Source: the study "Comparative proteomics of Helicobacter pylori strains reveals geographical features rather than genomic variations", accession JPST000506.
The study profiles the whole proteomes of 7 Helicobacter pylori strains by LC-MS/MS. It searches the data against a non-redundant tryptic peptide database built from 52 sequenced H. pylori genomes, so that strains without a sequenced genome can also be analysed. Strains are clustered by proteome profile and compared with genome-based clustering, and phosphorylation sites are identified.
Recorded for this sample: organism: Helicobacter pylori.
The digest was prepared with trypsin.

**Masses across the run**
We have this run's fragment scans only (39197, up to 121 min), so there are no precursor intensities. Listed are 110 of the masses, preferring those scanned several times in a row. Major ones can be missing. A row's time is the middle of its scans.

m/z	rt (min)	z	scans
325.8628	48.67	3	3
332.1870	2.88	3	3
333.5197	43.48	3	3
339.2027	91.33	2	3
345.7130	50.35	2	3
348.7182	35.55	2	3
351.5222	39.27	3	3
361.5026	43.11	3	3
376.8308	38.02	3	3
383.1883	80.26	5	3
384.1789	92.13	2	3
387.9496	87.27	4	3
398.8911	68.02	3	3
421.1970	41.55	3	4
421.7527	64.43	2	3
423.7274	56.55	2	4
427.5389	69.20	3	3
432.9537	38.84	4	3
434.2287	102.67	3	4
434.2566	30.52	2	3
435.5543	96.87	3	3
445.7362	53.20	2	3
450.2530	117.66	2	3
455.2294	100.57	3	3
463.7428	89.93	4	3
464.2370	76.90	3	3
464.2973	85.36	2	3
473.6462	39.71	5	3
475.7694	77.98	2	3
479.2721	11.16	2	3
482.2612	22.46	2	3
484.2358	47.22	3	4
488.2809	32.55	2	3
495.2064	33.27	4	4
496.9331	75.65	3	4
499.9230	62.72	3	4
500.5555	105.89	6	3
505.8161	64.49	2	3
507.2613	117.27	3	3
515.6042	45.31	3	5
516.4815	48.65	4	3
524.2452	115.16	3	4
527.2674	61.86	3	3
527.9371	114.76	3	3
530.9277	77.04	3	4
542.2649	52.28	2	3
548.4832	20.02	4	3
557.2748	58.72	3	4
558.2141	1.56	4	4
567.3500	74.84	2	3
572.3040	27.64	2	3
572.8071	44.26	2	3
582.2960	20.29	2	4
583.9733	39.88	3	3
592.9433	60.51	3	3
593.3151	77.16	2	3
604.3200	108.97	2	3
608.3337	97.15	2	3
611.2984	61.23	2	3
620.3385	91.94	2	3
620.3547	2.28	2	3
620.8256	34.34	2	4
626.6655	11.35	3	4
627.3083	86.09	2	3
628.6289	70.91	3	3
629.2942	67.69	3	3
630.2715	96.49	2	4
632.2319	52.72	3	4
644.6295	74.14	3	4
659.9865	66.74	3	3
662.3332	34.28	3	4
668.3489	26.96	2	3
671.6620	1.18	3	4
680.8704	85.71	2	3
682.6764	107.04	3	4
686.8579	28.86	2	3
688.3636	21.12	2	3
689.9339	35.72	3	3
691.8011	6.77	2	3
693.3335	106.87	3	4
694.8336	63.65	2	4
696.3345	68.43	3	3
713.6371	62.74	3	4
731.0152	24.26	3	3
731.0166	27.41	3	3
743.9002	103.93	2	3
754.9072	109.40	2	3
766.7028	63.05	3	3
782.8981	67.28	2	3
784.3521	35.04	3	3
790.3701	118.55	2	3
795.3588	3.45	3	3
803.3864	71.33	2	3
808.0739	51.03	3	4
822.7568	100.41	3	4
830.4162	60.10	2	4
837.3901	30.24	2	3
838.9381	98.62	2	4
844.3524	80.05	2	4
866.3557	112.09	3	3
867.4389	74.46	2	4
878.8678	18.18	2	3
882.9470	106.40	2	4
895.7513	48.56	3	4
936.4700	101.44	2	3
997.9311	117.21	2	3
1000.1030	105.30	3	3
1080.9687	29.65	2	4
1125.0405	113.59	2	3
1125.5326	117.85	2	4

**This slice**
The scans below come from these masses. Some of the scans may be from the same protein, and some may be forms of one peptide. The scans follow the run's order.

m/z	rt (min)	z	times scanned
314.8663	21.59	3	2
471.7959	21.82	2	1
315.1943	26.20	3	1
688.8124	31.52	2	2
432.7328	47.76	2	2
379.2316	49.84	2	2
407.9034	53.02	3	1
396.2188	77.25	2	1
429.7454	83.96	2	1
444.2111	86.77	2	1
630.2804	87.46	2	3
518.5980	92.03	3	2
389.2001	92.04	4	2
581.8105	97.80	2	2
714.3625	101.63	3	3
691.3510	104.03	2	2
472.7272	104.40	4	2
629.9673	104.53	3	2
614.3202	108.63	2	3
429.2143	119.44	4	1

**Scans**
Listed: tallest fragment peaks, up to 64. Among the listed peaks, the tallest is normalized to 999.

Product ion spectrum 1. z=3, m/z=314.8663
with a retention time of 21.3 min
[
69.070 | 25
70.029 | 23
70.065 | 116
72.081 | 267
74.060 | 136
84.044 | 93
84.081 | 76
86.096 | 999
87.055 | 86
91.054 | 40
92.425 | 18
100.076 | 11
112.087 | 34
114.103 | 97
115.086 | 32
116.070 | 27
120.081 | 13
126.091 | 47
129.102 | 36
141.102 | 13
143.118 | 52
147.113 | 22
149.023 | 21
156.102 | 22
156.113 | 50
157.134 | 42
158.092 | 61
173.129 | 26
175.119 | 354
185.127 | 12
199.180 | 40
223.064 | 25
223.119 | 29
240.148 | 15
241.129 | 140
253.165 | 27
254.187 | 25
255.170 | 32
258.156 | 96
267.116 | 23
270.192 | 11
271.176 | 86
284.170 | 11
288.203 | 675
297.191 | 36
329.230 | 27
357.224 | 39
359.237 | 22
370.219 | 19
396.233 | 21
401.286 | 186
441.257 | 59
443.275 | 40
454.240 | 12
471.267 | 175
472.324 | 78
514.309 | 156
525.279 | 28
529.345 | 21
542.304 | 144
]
Peak labels:
y(1): 175.119
y(2): 288.203
y(3): 401.286
y(4): 472.324
b(2): 258.156
b(3): 357.224
b(4): 471.267
b(5): 542.304
y(1)-NH3: 158.092
y(2)-H2O: 270.192
y(2)-NH3: 271.176
b(2)-H2O: 240.148
b(2)-NH3: 241.129
b(4)-NH3: 454.240
b(5)-NH3: 525.279
a(1): 74.060
a(3): 329.230
a(4): 443.275
a(5): 514.309
int(AL-CO): 157.134
int(AL): 185.127
int(RVN): 370.219
int(RVNA): 441.257
immonium V: 72.081
immonium L/I: 86.096
immonium N: 87.055
immonium R-NH3: 112.087
Proposed sequence: TRVNALIR
Conf.: 99%
From: Lipoprotein (DD776_04525, A0A2A6Z654)

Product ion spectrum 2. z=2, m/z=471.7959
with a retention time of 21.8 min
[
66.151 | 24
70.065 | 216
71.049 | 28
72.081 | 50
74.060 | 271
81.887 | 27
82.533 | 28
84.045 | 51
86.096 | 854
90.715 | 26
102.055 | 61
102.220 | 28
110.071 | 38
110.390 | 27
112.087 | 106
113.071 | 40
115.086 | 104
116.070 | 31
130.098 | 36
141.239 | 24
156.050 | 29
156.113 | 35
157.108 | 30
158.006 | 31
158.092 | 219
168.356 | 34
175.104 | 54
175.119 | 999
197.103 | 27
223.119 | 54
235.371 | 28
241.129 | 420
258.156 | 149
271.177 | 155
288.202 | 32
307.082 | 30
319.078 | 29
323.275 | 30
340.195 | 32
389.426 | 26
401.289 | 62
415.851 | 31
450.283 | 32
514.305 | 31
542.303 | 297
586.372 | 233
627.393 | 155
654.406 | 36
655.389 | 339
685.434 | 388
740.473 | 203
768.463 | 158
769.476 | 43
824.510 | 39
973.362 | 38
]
Same neutral mass as scan 1, in a different charge state and at about the same time. Recurring here: scan 1's b(2), b(5), y(1), y(2) and y(3).
Peak labels:
y(1): 175.119
y(2): 288.202
y(3): 401.289
y(5): 586.372
y(6): 685.434
b(2): 258.156
b(5): 542.303
b(6): 655.389
b(7): 768.463
y(1)-H2O: 157.108
y(1)-NH3: 158.092
y(2)-NH3: 271.177
y(7)-NH3: 824.510
b(2)-NH3: 241.129
b(3)-NH3: 340.195
a(1): 74.060
a(5): 514.305
a(6): 627.393
a(7): 740.473
immonium V: 72.081
immonium L/I: 86.096
immonium R-NH3: 112.087
Proposed sequence: TRVNALIR
Conf.: 99%
From: Lipoprotein (DD776_04525, A0A2A6Z654)

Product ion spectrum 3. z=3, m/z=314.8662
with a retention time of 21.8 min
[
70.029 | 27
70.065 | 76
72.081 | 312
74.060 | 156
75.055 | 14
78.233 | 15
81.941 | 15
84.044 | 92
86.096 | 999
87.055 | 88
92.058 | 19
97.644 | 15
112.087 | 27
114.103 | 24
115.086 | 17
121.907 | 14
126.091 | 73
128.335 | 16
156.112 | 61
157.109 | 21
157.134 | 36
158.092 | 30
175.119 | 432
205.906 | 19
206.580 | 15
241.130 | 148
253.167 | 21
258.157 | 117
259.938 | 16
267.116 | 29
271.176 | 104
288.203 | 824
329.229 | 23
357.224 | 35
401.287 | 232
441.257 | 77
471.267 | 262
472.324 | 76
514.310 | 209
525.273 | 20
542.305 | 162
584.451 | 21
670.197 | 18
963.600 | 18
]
Same precursor as scan 1. Recurring here: that scan's b(2), b(3), b(4), b(5), y(1), y(2), y(3) and y(4).
Peak labels:
y(1): 175.119
y(2): 288.203
y(3): 401.287
y(4): 472.324
b(2): 258.157
b(3): 357.224
b(4): 471.267
b(5): 542.305
y(1)-H2O: 157.109
y(1)-NH3: 158.092
y(2)-NH3: 271.176
b(2)-NH3: 241.130
b(5)-NH3: 525.273
a(1): 74.060
a(3): 329.229
a(5): 514.310
int(RVNA): 441.257
immonium V: 72.081
immonium L/I: 86.096
immonium N: 87.055
immonium R-NH3: 112.087
Proposed sequence: TRVNALIR
Conf.: 99%
From: Lipoprotein (DD776_04525, A0A2A6Z654)

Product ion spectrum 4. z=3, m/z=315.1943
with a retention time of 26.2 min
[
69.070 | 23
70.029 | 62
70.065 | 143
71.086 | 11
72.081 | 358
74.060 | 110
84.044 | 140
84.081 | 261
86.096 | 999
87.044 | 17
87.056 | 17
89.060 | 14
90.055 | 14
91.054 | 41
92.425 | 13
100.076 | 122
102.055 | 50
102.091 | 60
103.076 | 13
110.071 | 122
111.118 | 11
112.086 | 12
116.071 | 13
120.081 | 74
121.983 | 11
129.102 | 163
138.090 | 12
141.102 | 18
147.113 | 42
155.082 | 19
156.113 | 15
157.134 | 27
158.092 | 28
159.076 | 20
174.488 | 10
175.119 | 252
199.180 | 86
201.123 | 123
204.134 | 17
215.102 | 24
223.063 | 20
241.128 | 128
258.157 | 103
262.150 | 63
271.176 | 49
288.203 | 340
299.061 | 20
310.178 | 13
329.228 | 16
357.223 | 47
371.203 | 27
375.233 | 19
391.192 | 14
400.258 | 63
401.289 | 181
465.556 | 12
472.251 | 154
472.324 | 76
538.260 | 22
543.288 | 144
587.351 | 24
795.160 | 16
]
Compared with scan 2, this peptide measures about 0.98 Da heavier. Recurring here: scan 2's b(2), y(1), y(2) and y(3). Moved by the same mass: scan 2's b(5) to 543.288, y(5) to 587.351.
Peak labels:
y(1): 175.119
y(2): 288.203
y(3): 401.289
y(4): 472.324
y(5): 587.351
b(2): 258.157
b(3): 357.223
b(4): 472.251
b(5): 543.288
y(1)-NH3: 158.092
y(2)-NH3: 271.176
b(2)-NH3: 241.128
a(1): 74.060
a(3): 329.228
int(VN[+0.9840]): 215.102
int(RVN[+0.9840]): 371.203
immonium V: 72.081
immonium L/I: 86.096
immonium R-NH3: 112.086
Proposed sequence: TRVN[+0.9840]ALIR
Conf.: 99%
From: Lipoprotein (DD776_04525, A0A2A6Z654)

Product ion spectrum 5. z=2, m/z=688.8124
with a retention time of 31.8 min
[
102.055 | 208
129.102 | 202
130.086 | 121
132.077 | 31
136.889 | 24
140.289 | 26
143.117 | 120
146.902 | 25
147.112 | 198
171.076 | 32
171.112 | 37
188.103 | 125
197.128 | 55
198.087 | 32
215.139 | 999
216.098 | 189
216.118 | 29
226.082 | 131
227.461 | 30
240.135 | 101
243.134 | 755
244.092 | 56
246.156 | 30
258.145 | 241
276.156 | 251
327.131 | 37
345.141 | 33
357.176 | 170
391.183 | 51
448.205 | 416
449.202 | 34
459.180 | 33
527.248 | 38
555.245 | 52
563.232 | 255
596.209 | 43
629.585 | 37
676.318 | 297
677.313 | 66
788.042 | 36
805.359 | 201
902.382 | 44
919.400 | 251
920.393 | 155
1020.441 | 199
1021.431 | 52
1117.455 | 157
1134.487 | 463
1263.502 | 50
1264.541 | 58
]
Peak labels:
y(1): 147.112
y(2): 276.156
y(3): 391.183
y(4): 448.205
y(5): 563.232
y(6): 676.318
y(7): 805.359
y(8): 919.400
y(9): 1020.441
y(10): 1134.487
b(2): 243.134
b(3): 357.176
y(1)-H2O: 129.102
y(1)-NH3: 130.086
y(2)-H2O: 258.145
y(8)-NH3: 902.382
y(10)-NH3: 1117.455
b(5)-NH3: 555.245
a(2): 215.139
int(NT-CO): 188.103
int(NT-H2O): 198.087
int(NT): 216.098
int(EN-H2O): 226.082
int(EN): 244.092
int(ENT-H2O): 327.131
int(ENT): 345.141
int(ENTN): 459.180
immonium E: 102.055
Proposed sequence: LENTNELDGDEK
Conf.: 99%
From: Flagellar hook protein FlgE (flgE, P50610)

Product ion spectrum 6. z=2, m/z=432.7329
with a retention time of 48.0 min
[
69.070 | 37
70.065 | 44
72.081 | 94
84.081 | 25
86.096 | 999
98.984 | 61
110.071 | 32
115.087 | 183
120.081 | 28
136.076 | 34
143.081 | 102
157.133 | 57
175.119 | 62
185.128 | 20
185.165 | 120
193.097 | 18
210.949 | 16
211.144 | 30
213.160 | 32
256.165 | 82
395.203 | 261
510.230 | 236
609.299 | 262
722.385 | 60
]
Peak labels:
y(1): 175.119
y(3): 395.203
y(4): 510.230
y(5): 609.299
y(6): 722.385
b(2): 143.081
b(3): 256.165
a(2): 115.087
int(AI-CO): 157.133
int(AI): 185.128
int(IV-CO): 185.165
int(IV): 213.160
immonium V: 72.081
immonium L/I: 86.096
immonium Y: 136.076
Proposed sequence: AAIVDGYR
Conf.: 99%
From: Lipoprotein (DD776_04525, A0A2A6Z654)

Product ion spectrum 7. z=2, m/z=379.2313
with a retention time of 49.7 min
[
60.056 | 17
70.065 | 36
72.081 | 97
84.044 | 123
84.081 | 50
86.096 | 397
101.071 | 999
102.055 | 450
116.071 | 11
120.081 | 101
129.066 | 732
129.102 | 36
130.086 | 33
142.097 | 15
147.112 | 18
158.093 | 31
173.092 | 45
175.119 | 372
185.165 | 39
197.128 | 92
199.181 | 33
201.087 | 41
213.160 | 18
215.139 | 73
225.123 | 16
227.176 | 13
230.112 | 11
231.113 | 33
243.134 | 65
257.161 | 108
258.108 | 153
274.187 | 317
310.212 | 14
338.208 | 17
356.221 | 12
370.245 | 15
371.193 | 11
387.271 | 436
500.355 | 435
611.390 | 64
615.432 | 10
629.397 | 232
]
Peak labels:
y(1): 175.119
y(2): 274.187
y(3): 387.271
y(4): 500.355
y(5): 629.397
b(2): 129.066
b(3): 258.108
b(4): 371.193
y(1)-NH3: 158.093
y(2)-NH3: 257.161
y(3)-NH3: 370.245
y(5)-H2O: 611.390
a(2): 101.071
a(3): 230.112
int(AE-CO): 173.092
int(IV-CO): 185.165
int(LI-CO): 199.181
int(AE): 201.087
int(IV): 213.160
int(EL-CO): 215.139
int(EL-H2O): 225.123
int(LI): 227.176
int(EL): 243.134
int(ELI-H2O): 338.208
int(ELI): 356.221
immonium V: 72.081
immonium E-H2O: 84.044
immonium L/I: 86.096
immonium E: 102.055
Proposed sequence: GAELIVR
Conf.: 99%
From: Aliphatic amidase (amiE, Q9ZME1)

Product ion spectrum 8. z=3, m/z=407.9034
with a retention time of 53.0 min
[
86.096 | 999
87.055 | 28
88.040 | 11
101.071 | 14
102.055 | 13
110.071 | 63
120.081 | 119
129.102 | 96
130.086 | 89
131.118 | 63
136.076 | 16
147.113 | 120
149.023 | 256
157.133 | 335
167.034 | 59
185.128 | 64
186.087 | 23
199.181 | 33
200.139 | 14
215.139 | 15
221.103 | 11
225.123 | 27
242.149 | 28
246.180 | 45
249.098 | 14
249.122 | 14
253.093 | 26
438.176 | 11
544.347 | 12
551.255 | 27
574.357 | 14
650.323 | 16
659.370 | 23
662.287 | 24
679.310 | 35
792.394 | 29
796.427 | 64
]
Peak labels:
y(1): 147.113
y(2): 246.180
y(5): 544.347
y(6): 659.370
y(7): 796.427
b(2): 185.128
y(1)-H2O: 129.102
y(1)-NH3: 130.086
a(2): 157.133
int(AN): 186.087
int(IQ): 242.149
int(HD): 253.093
immonium L/I: 86.096
immonium N: 87.055
immonium D: 88.040
immonium Q: 101.071
immonium H: 110.071
Proposed sequence: ALIQHDANIVK
Conf.: 99%
From: Flagellar hook protein FlgE (flgE, P50610)

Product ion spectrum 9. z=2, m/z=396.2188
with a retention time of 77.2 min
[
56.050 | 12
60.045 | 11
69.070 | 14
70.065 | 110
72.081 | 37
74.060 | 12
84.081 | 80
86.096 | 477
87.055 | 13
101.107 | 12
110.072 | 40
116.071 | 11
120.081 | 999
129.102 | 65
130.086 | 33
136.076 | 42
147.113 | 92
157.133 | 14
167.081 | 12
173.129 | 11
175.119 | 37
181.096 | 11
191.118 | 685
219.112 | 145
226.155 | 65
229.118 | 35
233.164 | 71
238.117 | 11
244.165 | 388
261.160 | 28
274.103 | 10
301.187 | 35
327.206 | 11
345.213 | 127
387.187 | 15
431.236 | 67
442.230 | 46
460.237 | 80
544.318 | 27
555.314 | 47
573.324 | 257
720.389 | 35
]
Peak labels:
y(1): 147.113
y(2): 244.165
y(3): 345.213
y(4): 460.237
y(5): 573.324
y(6): 720.389
b(2): 219.112
y(1)-H2O: 129.102
y(1)-NH3: 130.086
y(2)-H2O: 226.155
y(3)-H2O: 327.206
y(4)-H2O: 442.230
y(5)-H2O: 555.314
a(2): 191.118
int(LD): 229.118
int(FL-CO): 233.164
int(FL): 261.160
immonium P: 70.065
immonium T: 74.060
immonium K-NH3: 84.081
immonium L/I: 86.096
immonium K: 101.107
immonium F: 120.081
Proposed sequence: AFLDTPK
Conf.: 99%
From: Glucose-6-phosphate 1-dehydrogenase (zwf, Q9ZKB2)

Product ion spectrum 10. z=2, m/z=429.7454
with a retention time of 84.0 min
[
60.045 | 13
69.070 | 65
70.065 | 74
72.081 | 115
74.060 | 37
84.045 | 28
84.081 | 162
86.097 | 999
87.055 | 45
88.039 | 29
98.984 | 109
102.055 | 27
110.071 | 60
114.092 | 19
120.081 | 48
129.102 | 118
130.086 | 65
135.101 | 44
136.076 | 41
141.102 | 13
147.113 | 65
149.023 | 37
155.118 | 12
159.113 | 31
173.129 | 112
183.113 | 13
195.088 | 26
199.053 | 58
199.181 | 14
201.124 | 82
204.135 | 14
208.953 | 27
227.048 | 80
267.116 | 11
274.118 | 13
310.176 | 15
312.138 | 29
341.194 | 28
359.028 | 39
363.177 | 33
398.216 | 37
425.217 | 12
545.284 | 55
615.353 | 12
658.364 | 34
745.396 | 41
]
Peak labels:
y(1): 147.113
y(2): 204.135
y(3): 341.194
y(4): 398.216
y(5): 545.284
y(6): 658.364
y(7): 745.396
b(2): 201.124
y(1)-H2O: 129.102
y(1)-NH3: 130.086
b(2)-H2O: 183.113
a(2): 173.129
int(GH): 195.088
immonium S: 60.045
immonium K-NH3: 84.081
immonium L/I: 86.097
immonium H: 110.071
immonium F: 120.081
Proposed sequence: ISLFGHGK
Conf.: 99%
From: a variant or close relative of UDP-N-acetylmuramoylalanine--D-glutamate ligase (murD, O25236)

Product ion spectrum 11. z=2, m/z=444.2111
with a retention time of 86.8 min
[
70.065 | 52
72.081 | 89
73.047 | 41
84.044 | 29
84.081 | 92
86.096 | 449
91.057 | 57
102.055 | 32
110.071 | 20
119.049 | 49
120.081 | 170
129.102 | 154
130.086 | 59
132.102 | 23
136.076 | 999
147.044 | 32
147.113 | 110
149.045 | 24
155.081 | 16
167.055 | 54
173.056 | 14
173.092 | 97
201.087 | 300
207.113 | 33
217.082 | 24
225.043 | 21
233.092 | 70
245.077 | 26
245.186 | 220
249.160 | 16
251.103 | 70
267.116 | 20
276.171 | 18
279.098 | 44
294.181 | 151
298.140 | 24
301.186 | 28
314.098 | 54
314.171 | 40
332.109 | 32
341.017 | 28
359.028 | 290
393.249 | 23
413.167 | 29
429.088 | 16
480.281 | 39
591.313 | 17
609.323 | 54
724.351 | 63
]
Peak labels:
y(1): 147.113
y(2): 294.181
y(3): 393.249
y(4): 480.281
y(5): 609.323
y(6): 724.351
b(2): 279.098
y(1)-H2O: 129.102
y(1)-NH3: 130.086
y(2)-H2O: 276.171
y(5)-H2O: 591.313
a(2): 251.103
int(ES): 217.082
int(DE): 245.077
int(DES-H2O): 314.098
int(DES): 332.109
immonium V: 72.081
immonium E-H2O: 84.044
immonium K-NH3: 84.081
immonium E: 102.055
immonium F: 120.081
immonium Y: 136.076
Proposed sequence: YDESVFK
Conf.: 99%
From: Chaperone protein ClpB (EC547_01705, A0AB37V0S0)

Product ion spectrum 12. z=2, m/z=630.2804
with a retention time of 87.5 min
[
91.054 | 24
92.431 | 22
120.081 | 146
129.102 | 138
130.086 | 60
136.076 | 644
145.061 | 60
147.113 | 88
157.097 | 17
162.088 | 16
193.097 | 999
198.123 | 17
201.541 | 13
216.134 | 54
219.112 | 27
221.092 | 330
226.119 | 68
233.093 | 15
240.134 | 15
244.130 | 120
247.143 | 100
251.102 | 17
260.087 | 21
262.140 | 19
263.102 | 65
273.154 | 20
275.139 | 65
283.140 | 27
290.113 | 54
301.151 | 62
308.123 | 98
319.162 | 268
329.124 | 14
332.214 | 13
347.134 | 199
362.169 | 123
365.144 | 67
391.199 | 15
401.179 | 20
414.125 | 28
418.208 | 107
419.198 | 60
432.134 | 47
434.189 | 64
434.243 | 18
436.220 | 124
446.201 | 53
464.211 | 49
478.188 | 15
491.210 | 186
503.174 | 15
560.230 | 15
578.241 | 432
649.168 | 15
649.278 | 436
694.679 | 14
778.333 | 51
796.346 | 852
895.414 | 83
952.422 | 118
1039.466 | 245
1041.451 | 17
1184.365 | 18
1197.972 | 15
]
Peak labels:
y(1): 147.113
y(2): 262.140
y(3): 319.162
y(4): 434.189
y(5): 491.210
y(6): 578.241
y(7): 649.278
y(8): 796.346
y(9): 895.414
y(11): 1039.466
b(2): 221.092
b(3): 308.123
b(4): 365.144
b(5): 464.211
y(1)-H2O: 129.102
y(1)-NH3: 130.086
y(2)-H2O: 244.130
y(3)-H2O: 301.151
y(6)-H2O: 560.230
y(8)-H2O: 778.333
b(3)-H2O: 290.113
b(4)-H2O: 347.134
b(5)-H2O: 446.201
a(2): 193.097
a(5): 436.220
int(SG): 145.061
int(GV): 157.097
int(FA): 219.112
int(YS-H2O): 233.093
int(VF): 247.143
int(YS): 251.102
int(SGD): 260.087
int(SGVF): 391.199
immonium F: 120.081
immonium Y: 136.076
Proposed sequence: GYSGVFASGDGDK
Conf.: 99%
From: Aliphatic amidase (amiE, Q9ZME1)

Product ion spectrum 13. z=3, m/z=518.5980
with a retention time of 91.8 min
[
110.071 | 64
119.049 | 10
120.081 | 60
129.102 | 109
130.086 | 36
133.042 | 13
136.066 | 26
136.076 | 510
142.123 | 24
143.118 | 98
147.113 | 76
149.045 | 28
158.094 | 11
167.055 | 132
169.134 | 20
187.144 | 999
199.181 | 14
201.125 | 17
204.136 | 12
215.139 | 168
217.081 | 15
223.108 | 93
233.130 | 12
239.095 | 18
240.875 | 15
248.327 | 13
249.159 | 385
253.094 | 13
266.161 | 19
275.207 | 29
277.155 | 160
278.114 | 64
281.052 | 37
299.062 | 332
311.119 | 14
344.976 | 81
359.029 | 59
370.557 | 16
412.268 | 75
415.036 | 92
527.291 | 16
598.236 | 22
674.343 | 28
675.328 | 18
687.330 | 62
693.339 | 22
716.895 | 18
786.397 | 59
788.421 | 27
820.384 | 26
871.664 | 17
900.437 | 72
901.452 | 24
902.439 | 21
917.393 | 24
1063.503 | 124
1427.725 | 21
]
Peak labels:
y(1): 147.113
y(2): 275.207
y(3): 412.268
y(4): 527.291
y(5): 687.330
y(6): 786.397
y(7): 900.437
y(8): 1063.503
b(2): 215.139
y(1)-H2O: 129.102
y(1)-NH3: 130.086
a(2): 187.144
int(LY-CO): 249.159
int(DH): 253.094
int(HK): 266.161
int(LY): 277.155
int(YN): 278.114
immonium H: 110.071
immonium C(cam): 133.042
immonium Y: 136.076
Proposed sequence: TLYIYNVC[+57.0215]DHKK
Conf.: 99%
From: Saccharopine dehydrogenase family protein (F7218_02925, A0A0M0MVJ3)

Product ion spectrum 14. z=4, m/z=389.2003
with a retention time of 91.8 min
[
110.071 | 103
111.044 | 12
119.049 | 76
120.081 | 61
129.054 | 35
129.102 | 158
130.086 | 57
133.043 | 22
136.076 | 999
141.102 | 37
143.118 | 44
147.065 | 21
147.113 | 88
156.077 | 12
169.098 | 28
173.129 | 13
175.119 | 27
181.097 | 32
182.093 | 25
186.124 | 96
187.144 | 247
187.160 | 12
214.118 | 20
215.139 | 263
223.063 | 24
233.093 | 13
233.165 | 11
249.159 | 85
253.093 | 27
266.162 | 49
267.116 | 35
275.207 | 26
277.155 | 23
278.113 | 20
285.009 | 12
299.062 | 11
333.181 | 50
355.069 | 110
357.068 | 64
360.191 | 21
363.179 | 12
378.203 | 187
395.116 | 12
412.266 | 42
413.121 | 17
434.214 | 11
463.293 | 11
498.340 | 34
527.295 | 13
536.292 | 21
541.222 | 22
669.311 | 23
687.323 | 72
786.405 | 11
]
Same neutral mass as scan 13, in a different charge state and at about the same time. Shared peaks include that scan's b(2), y(1), y(2), y(3), y(4) and y(5).
Peak labels:
y(1): 147.113
y(2): 275.207
y(3): 412.266
y(4): 527.295
y(5): 687.323
b(2): 215.139
b(3): 378.203
y(1)-H2O: 129.102
y(1)-NH3: 130.086
y(5)-H2O: 669.311
b(3)-H2O: 360.191
a(2): 187.144
int(NV-CO): 186.124
int(NV): 214.118
int(LY-CO): 249.159
int(DH): 253.093
int(HK): 266.162
int(LY): 277.155
int(YN): 278.113
int(C[+57.0215]DH): 413.121
int(C[+57.0215]DHK): 541.222
immonium H: 110.071
immonium C(cam): 133.043
immonium Y: 136.076
Proposed sequence: TLYIYNVC[+57.0215]DHKK
Conf.: 99%
From: Saccharopine dehydrogenase family protein (F7218_02925, A0A0M0MVJ3)

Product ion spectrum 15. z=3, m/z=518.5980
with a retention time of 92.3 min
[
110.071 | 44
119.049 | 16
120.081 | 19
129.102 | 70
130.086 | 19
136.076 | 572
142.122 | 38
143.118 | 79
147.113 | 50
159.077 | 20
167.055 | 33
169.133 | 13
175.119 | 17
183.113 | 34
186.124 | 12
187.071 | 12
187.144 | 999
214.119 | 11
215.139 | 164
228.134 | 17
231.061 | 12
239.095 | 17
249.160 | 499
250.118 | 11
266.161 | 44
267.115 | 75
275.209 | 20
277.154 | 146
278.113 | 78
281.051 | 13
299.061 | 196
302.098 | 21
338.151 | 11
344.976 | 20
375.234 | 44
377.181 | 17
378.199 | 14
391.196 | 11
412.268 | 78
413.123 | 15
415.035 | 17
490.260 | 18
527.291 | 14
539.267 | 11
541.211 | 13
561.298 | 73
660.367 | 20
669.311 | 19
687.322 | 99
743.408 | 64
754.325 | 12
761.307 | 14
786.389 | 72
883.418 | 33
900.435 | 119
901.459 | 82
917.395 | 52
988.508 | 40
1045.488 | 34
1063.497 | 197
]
Same precursor as scan 13. Recurring here: scan 13's y(1), y(2), y(3), y(4), y(5), y(6), y(7) and y(8).
Peak labels:
y(1): 147.113
y(2): 275.209
y(3): 412.268
y(4): 527.291
y(5): 687.322
y(6): 786.389
y(7): 900.435
y(8): 1063.497
b(2): 215.139
b(3): 378.199
y(1)-H2O: 129.102
y(1)-NH3: 130.086
y(5)-H2O: 669.311
y(7)-NH3: 883.418
y(8)-H2O: 1045.488
a(2): 187.144
int(NV-CO): 186.124
int(NV): 214.119
int(LY-CO): 249.160
int(YN-CO): 250.118
int(HK): 266.161
int(LY): 277.154
int(YN): 278.113
int(YNV): 377.181
int(IYN): 391.196
int(C[+57.0215]DH): 413.123
immonium H: 110.071
immonium Y: 136.076
Proposed sequence: TLYIYNVC[+57.0215]DHKK
Conf.: 99%
From: Saccharopine dehydrogenase family protein (F7218_02925, A0A0M0MVJ3)

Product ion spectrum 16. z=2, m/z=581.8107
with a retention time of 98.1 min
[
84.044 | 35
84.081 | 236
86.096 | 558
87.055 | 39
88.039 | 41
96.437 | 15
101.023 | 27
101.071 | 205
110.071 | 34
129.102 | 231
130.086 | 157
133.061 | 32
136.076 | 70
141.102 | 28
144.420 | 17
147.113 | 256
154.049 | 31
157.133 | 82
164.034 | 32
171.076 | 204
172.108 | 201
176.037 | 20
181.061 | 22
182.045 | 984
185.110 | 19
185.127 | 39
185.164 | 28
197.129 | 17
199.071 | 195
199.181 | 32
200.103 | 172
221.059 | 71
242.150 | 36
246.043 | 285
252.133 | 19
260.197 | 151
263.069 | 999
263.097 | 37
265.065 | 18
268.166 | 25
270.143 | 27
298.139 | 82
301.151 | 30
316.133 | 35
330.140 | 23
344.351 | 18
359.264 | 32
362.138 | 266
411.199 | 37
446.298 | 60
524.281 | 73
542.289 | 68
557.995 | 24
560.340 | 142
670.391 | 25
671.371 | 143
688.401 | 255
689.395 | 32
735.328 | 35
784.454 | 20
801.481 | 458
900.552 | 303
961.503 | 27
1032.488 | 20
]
Peak labels:
y(1): 147.113
y(2): 260.197
y(3): 359.264
y(4): 446.298
y(5): 560.340
y(6): 688.401
y(7): 801.481
y(8): 900.552
b(2): 263.069
b(3): 362.138
y(1)-H2O: 129.102
y(1)-NH3: 130.086
y(6)-H2O: 670.391
y(6)-NH3: 671.371
y(7)-NH3: 784.454
b(2)-CH4SO: 199.071
b(3)-CH4SO: 298.139
a(1): 88.039
int(LQ): 242.150
int(NSV): 301.151
int(QNS): 330.140
immonium Q-NH3: 84.044
immonium K-NH3: 84.081
immonium L/I: 86.096
immonium N: 87.055
immonium Q: 101.071
Proposed sequence: DM[+15.9949]VLQNSVIK
Conf.: 99%
From: Lipoprotein (DD776_04525, A0A2A6Z654)

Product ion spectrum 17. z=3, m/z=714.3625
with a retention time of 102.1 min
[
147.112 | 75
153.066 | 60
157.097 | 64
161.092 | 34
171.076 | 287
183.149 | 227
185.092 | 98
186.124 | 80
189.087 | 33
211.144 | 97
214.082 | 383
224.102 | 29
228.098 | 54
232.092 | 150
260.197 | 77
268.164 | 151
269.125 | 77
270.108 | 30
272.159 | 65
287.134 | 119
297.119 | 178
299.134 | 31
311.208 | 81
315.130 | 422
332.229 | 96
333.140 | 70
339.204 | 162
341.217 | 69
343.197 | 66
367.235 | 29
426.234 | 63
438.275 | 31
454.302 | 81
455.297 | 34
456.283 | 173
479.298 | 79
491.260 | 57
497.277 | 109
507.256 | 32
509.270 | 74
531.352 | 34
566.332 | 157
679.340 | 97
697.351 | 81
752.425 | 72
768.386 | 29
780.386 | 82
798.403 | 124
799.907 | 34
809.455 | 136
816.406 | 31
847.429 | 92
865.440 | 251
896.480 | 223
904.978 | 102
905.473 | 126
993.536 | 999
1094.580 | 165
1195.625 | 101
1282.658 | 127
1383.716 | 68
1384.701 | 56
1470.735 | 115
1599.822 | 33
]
Peak labels:
y(1): 147.112
y(3): 332.229
y(4): 479.298
y(5): 566.332
y(7): 752.425
y(8): 809.455
y(9): 896.480
y(10): 993.536
y(10)++: 497.277
y(11): 1094.580
y(12): 1195.625
y(13): 1282.658
y(14): 1383.716
y(15): 1470.735
y(17)++: 799.907
y(19)++: 904.978
b(3): 232.092
b(4): 333.140
y(18)-H2O++: 847.429
b(3)-H2O: 214.082
b(4)-H2O: 315.130
int(PS-CO): 157.097
int(ST-CO): 161.092
int(ST-H2O): 171.076
int(PL-CO): 183.149
int(PS): 185.092
int(GK): 186.124
int(ST): 189.087
int(PL): 211.144
int(PLG): 268.164
int(PLGA): 339.204
int(PLGAS): 426.234
y(19)++ 13C: 905.473
Proposed sequence: SGSTPLGASTSTTPSGSVSFGKK
Conf.: 99%
From: Pyruvate ferredoxin oxidoreductase (EGW01_02430, A0A2A6WT82)

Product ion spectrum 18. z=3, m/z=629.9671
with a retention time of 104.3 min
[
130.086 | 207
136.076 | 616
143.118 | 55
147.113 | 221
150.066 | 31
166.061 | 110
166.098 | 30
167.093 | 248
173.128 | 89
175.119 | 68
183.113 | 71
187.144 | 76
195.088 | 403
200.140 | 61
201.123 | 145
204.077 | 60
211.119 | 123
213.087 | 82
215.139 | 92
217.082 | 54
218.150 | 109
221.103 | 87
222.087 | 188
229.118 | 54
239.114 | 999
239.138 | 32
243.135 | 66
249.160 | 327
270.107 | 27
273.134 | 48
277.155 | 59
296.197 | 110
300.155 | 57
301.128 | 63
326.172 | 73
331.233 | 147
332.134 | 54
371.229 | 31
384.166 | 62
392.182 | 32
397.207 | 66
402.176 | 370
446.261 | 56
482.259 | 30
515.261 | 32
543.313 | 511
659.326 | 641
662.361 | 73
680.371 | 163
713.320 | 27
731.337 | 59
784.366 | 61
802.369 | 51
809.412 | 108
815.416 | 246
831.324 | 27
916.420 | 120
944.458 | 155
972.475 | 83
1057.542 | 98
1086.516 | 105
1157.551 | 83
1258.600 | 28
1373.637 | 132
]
Peak labels:
y(1): 147.113
y(2): 218.150
y(3): 331.233
y(4): 446.261
y(5): 543.313
y(6): 680.371
y(7): 809.412
y(8): 972.475
y(9): 1086.516
y(10): 1157.551
y(11): 1258.600
y(12): 1373.637
b(2): 239.114
b(3): 402.176
b(4): 515.261
b(6): 731.337
b(7): 802.369
b(8): 916.420
y(1)-NH3: 130.086
y(2)-H2O: 200.140
y(2)-NH3: 201.123
y(6)-H2O: 662.361
b(2)-H2O: 221.103
b(3)-H2O: 384.166
b(6)-H2O: 713.320
b(7)-H2O: 784.366
a(2): 211.119
int(PD): 213.087
int(DT): 217.082
int(ID): 229.118
int(YI-CO): 249.160
int(HY-CO): 273.134
int(YI): 277.155
int(DLA): 300.155
int(HY): 301.128
int(PDL): 326.172
int(YID): 392.182
int(PDLA): 397.207
immonium Y: 136.076
Proposed sequence: THYIDTANYEHPDLAK
Conf.: 99%
From: Saccharopine dehydrogenase family protein (F7218_02925, A0A0M0MVJ3)

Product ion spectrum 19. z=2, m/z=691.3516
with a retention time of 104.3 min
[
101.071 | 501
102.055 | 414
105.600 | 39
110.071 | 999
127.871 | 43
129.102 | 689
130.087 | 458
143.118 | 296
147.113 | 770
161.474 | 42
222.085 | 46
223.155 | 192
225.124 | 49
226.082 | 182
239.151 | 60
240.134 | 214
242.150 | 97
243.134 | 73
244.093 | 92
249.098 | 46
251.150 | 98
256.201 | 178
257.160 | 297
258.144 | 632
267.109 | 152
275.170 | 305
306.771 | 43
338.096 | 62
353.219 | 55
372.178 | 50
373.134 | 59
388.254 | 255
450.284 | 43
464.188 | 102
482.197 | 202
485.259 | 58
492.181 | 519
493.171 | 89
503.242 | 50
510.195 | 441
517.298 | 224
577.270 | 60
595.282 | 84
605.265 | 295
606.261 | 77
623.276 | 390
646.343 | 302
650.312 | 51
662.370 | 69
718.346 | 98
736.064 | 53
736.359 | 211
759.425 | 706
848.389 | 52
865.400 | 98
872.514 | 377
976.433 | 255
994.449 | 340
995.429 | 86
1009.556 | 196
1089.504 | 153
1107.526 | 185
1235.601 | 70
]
Peak labels:
y(1): 147.113
y(2): 275.170
y(3): 388.254
y(4): 517.298
y(5): 646.343
y(6): 759.425
y(7): 872.514
y(8): 1009.556
b(2): 244.093
b(3): 373.134
b(4): 510.195
b(5): 623.276
b(6): 736.359
b(7): 865.400
b(8): 994.449
b(9): 1107.526
b(10): 1235.601
y(1)-H2O: 129.102
y(1)-NH3: 130.087
y(2)-H2O: 257.160
y(2)-NH3: 258.144
b(2)-H2O: 226.082
b(4)-H2O: 492.181
b(4)-NH3: 493.171
b(5)-H2O: 605.265
b(5)-NH3: 606.261
b(6)-H2O: 718.346
b(7)-NH3: 848.389
b(8)-H2O: 976.433
b(9)-H2O: 1089.504
a(1): 102.055
a(4): 482.197
a(5): 595.282
int(HI-CO): 223.155
int(IE-H2O): 225.124
int(LQ): 242.150
int(IE): 243.134
int(EH-H2O): 249.098
int(HI): 251.150
int(EH): 267.109
int(IEE): 372.178
int(IIEE): 485.259
immonium Q: 101.071
immonium H: 110.071
Proposed sequence: ENEHIIEELQK
Conf.: 99%
From: Pyruvate ferredoxin oxidoreductase (EGW01_02430, A0A2A6WT82)

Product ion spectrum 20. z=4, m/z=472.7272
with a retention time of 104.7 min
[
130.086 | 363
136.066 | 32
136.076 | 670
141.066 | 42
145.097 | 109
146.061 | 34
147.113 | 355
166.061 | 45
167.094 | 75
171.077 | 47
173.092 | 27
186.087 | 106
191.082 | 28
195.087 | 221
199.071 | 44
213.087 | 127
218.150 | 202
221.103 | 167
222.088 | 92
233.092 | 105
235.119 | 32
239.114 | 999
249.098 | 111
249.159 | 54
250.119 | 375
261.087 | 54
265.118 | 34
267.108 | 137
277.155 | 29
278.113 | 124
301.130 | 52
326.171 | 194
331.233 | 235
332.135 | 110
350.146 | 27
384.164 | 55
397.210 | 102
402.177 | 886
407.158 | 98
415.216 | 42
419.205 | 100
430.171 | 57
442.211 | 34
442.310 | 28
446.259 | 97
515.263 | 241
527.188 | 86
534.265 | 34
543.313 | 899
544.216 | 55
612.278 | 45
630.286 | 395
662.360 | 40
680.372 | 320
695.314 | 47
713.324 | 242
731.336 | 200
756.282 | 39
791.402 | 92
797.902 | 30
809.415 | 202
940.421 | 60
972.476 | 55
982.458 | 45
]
The same neutral mass as scan 18, in a different charge state and at about the same time. Recurring here: scan 18's y(1), y(2), y(3), y(4), y(5), y(6), y(7) and y(8).
Peak labels:
y(1): 147.113
y(2): 218.150
y(3): 331.233
y(4): 446.259
y(5): 543.313
y(6): 680.372
y(7): 809.415
y(8): 972.476
b(2): 239.114
b(3): 402.177
b(4): 515.263
b(5): 630.286
b(6): 731.336
y(1)-NH3: 130.086
y(6)-H2O: 662.360
y(7)-H2O: 791.402
b(2)-H2O: 221.103
b(3)-H2O: 384.164
b(5)-H2O: 612.278
b(6)-H2O: 713.324
int(TA-CO): 145.097
int(TA): 173.092
int(AN): 186.087
int(PD): 213.087
int(HP): 235.119
int(EH-H2O): 249.098
int(YI-CO): 249.159
int(NY-CO): 250.119
int(EH): 267.108
int(YI): 277.155
int(NY): 278.113
int(HY): 301.130
int(PDL): 326.171
int(HPD): 350.146
int(PDLA): 397.210
int(NYE): 407.158
int(YEH): 430.171
int(NYEH): 544.216
immonium Y: 136.076
Proposed sequence: THYIDTANYEHPDLAK
Conf.: 99%
From: Saccharopine dehydrogenase family protein (F7218_02925, A0A0M0MVJ3)

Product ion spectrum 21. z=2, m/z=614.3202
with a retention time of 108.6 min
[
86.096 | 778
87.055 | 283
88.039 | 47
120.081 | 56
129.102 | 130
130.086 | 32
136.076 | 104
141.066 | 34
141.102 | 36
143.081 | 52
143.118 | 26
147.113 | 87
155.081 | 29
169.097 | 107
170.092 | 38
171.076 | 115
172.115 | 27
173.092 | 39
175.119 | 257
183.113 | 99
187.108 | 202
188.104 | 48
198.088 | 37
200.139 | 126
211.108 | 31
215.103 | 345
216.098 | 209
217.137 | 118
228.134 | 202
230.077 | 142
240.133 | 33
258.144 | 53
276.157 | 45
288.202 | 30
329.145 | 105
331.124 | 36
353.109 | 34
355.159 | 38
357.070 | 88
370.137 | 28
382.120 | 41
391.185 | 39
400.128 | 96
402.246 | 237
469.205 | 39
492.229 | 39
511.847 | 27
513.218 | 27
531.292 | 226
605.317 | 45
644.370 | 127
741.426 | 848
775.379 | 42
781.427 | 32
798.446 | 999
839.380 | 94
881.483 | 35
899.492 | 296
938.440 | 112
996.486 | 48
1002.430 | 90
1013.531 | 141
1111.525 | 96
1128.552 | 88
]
Peak labels:
y(1): 175.119
y(2): 288.202
y(3): 402.246
y(4): 531.292
y(5): 644.370
y(6): 741.426
y(7): 798.446
y(8): 899.492
y(9): 1013.531
y(10): 1128.552
b(2): 215.103
b(3): 329.145
y(7)-NH3: 781.427
y(8)-H2O: 881.483
y(10)-NH3: 1111.525
b(5)-H2O: 469.205
a(2): 187.108
parent-H2O++: 605.317
int(GP): 155.081
int(NT-CO): 188.104
int(NT-H2O): 198.088
int(NI-CO): 200.139
int(NT): 216.098
int(NI): 228.134
int(DN): 230.077
int(DNT): 331.124
immonium L/I: 86.096
immonium N: 87.055
immonium D: 88.039
Proposed sequence: VDNTGPLENIR
Conf.: 99%
From: Flagellar hook protein FlgE (flgE, P50610)

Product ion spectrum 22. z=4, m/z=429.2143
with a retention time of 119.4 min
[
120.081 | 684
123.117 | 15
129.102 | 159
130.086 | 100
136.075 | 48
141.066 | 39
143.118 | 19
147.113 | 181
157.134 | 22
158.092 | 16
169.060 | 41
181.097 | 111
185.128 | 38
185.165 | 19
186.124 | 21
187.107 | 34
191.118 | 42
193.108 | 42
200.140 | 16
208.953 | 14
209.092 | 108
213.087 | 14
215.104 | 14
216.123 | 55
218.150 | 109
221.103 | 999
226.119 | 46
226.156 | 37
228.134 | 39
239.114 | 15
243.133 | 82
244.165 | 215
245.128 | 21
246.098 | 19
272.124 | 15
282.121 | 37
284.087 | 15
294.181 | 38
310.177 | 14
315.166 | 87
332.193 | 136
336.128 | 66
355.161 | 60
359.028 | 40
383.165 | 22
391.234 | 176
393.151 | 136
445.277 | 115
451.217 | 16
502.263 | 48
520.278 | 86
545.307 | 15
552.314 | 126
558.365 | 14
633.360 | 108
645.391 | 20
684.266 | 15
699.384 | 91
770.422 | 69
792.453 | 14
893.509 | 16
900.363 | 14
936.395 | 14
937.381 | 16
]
Peak labels: none made
Proposed sequence: unidentified

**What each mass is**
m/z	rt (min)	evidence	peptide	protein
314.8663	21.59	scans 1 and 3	TRVNALIR	Lipoprotein (A0A2A6Z654)
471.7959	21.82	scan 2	TRVNALIR	Lipoprotein (A0A2A6Z654)
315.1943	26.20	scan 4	TRVN[+0.9840]ALIR	Lipoprotein (A0A2A6Z654)
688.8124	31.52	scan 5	LENTNELDGDEK	flgE
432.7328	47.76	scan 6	AAIVDGYR	Lipoprotein (A0A2A6Z654)
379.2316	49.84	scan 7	GAELIVR	amiE
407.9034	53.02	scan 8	ALIQHDANIVK	flgE
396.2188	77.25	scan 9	AFLDTPK	zwf
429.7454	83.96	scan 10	ISLFGHGK	a variant or close relative of murD
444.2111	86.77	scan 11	YDESVFK	Chaperone protein ClpB (A0AB37V0S0)
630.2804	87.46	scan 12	GYSGVFASGDGDK	amiE
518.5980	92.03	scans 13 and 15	TLYIYNVC[+57.0215]DHKK	Saccharopine dehydrogenase family protein (A0A0M0MVJ3)
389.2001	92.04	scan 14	TLYIYNVC[+57.0215]DHKK	Saccharopine dehydrogenase family protein (A0A0M0MVJ3)
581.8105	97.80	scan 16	DM[+15.9949]VLQNSVIK	Lipoprotein (A0A2A6Z654)
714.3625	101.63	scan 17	SGSTPLGASTSTTPSGSVSFGKK	Pyruvate ferredoxin oxidoreductase (A0A2A6WT82)
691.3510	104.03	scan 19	ENEHIIEELQK	Pyruvate ferredoxin oxidoreductase (A0A2A6WT82)
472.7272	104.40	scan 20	THYIDTANYEHPDLAK	Saccharopine dehydrogenase family protein (A0A0M0MVJ3)
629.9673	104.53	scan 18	THYIDTANYEHPDLAK	Saccharopine dehydrogenase family protein (A0A0M0MVJ3)
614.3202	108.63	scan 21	VDNTGPLENIR	flgE
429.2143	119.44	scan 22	unknown	-

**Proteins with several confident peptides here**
- Scans 1, 2, 3, 4, 6 and 16: 3 peptides of Lipoprotein (DD776_04525, A0A2A6Z654). These scans cover residues 122-129 and 148-165 of its 201 residues.
- Scans 5, 8 and 21: 3 peptides of Flagellar hook protein FlgE (flgE, P50610). These scans cover residues 159-169, 322-333 and 385-395 of its 718 residues.
- Scans 7 and 12: 2 peptides of Aliphatic amidase (amiE, Q9ZME1). These scans cover residues 181-187 and 282-294 of its 339 residues.
- Scans 13, 14, 15, 18 and 20: 2 peptides of Saccharopine dehydrogenase family protein (F7218_02925, A0A0M0MVJ3). These scans cover residues 101-116 and 322-333 of its 399 residues.
- Scans 17 and 19: 2 peptides of Pyruvate ferredoxin oxidoreductase (EGW01_02430, A0A2A6WT82). These scans cover residues 150-172 and 287-297 of its 314 residues.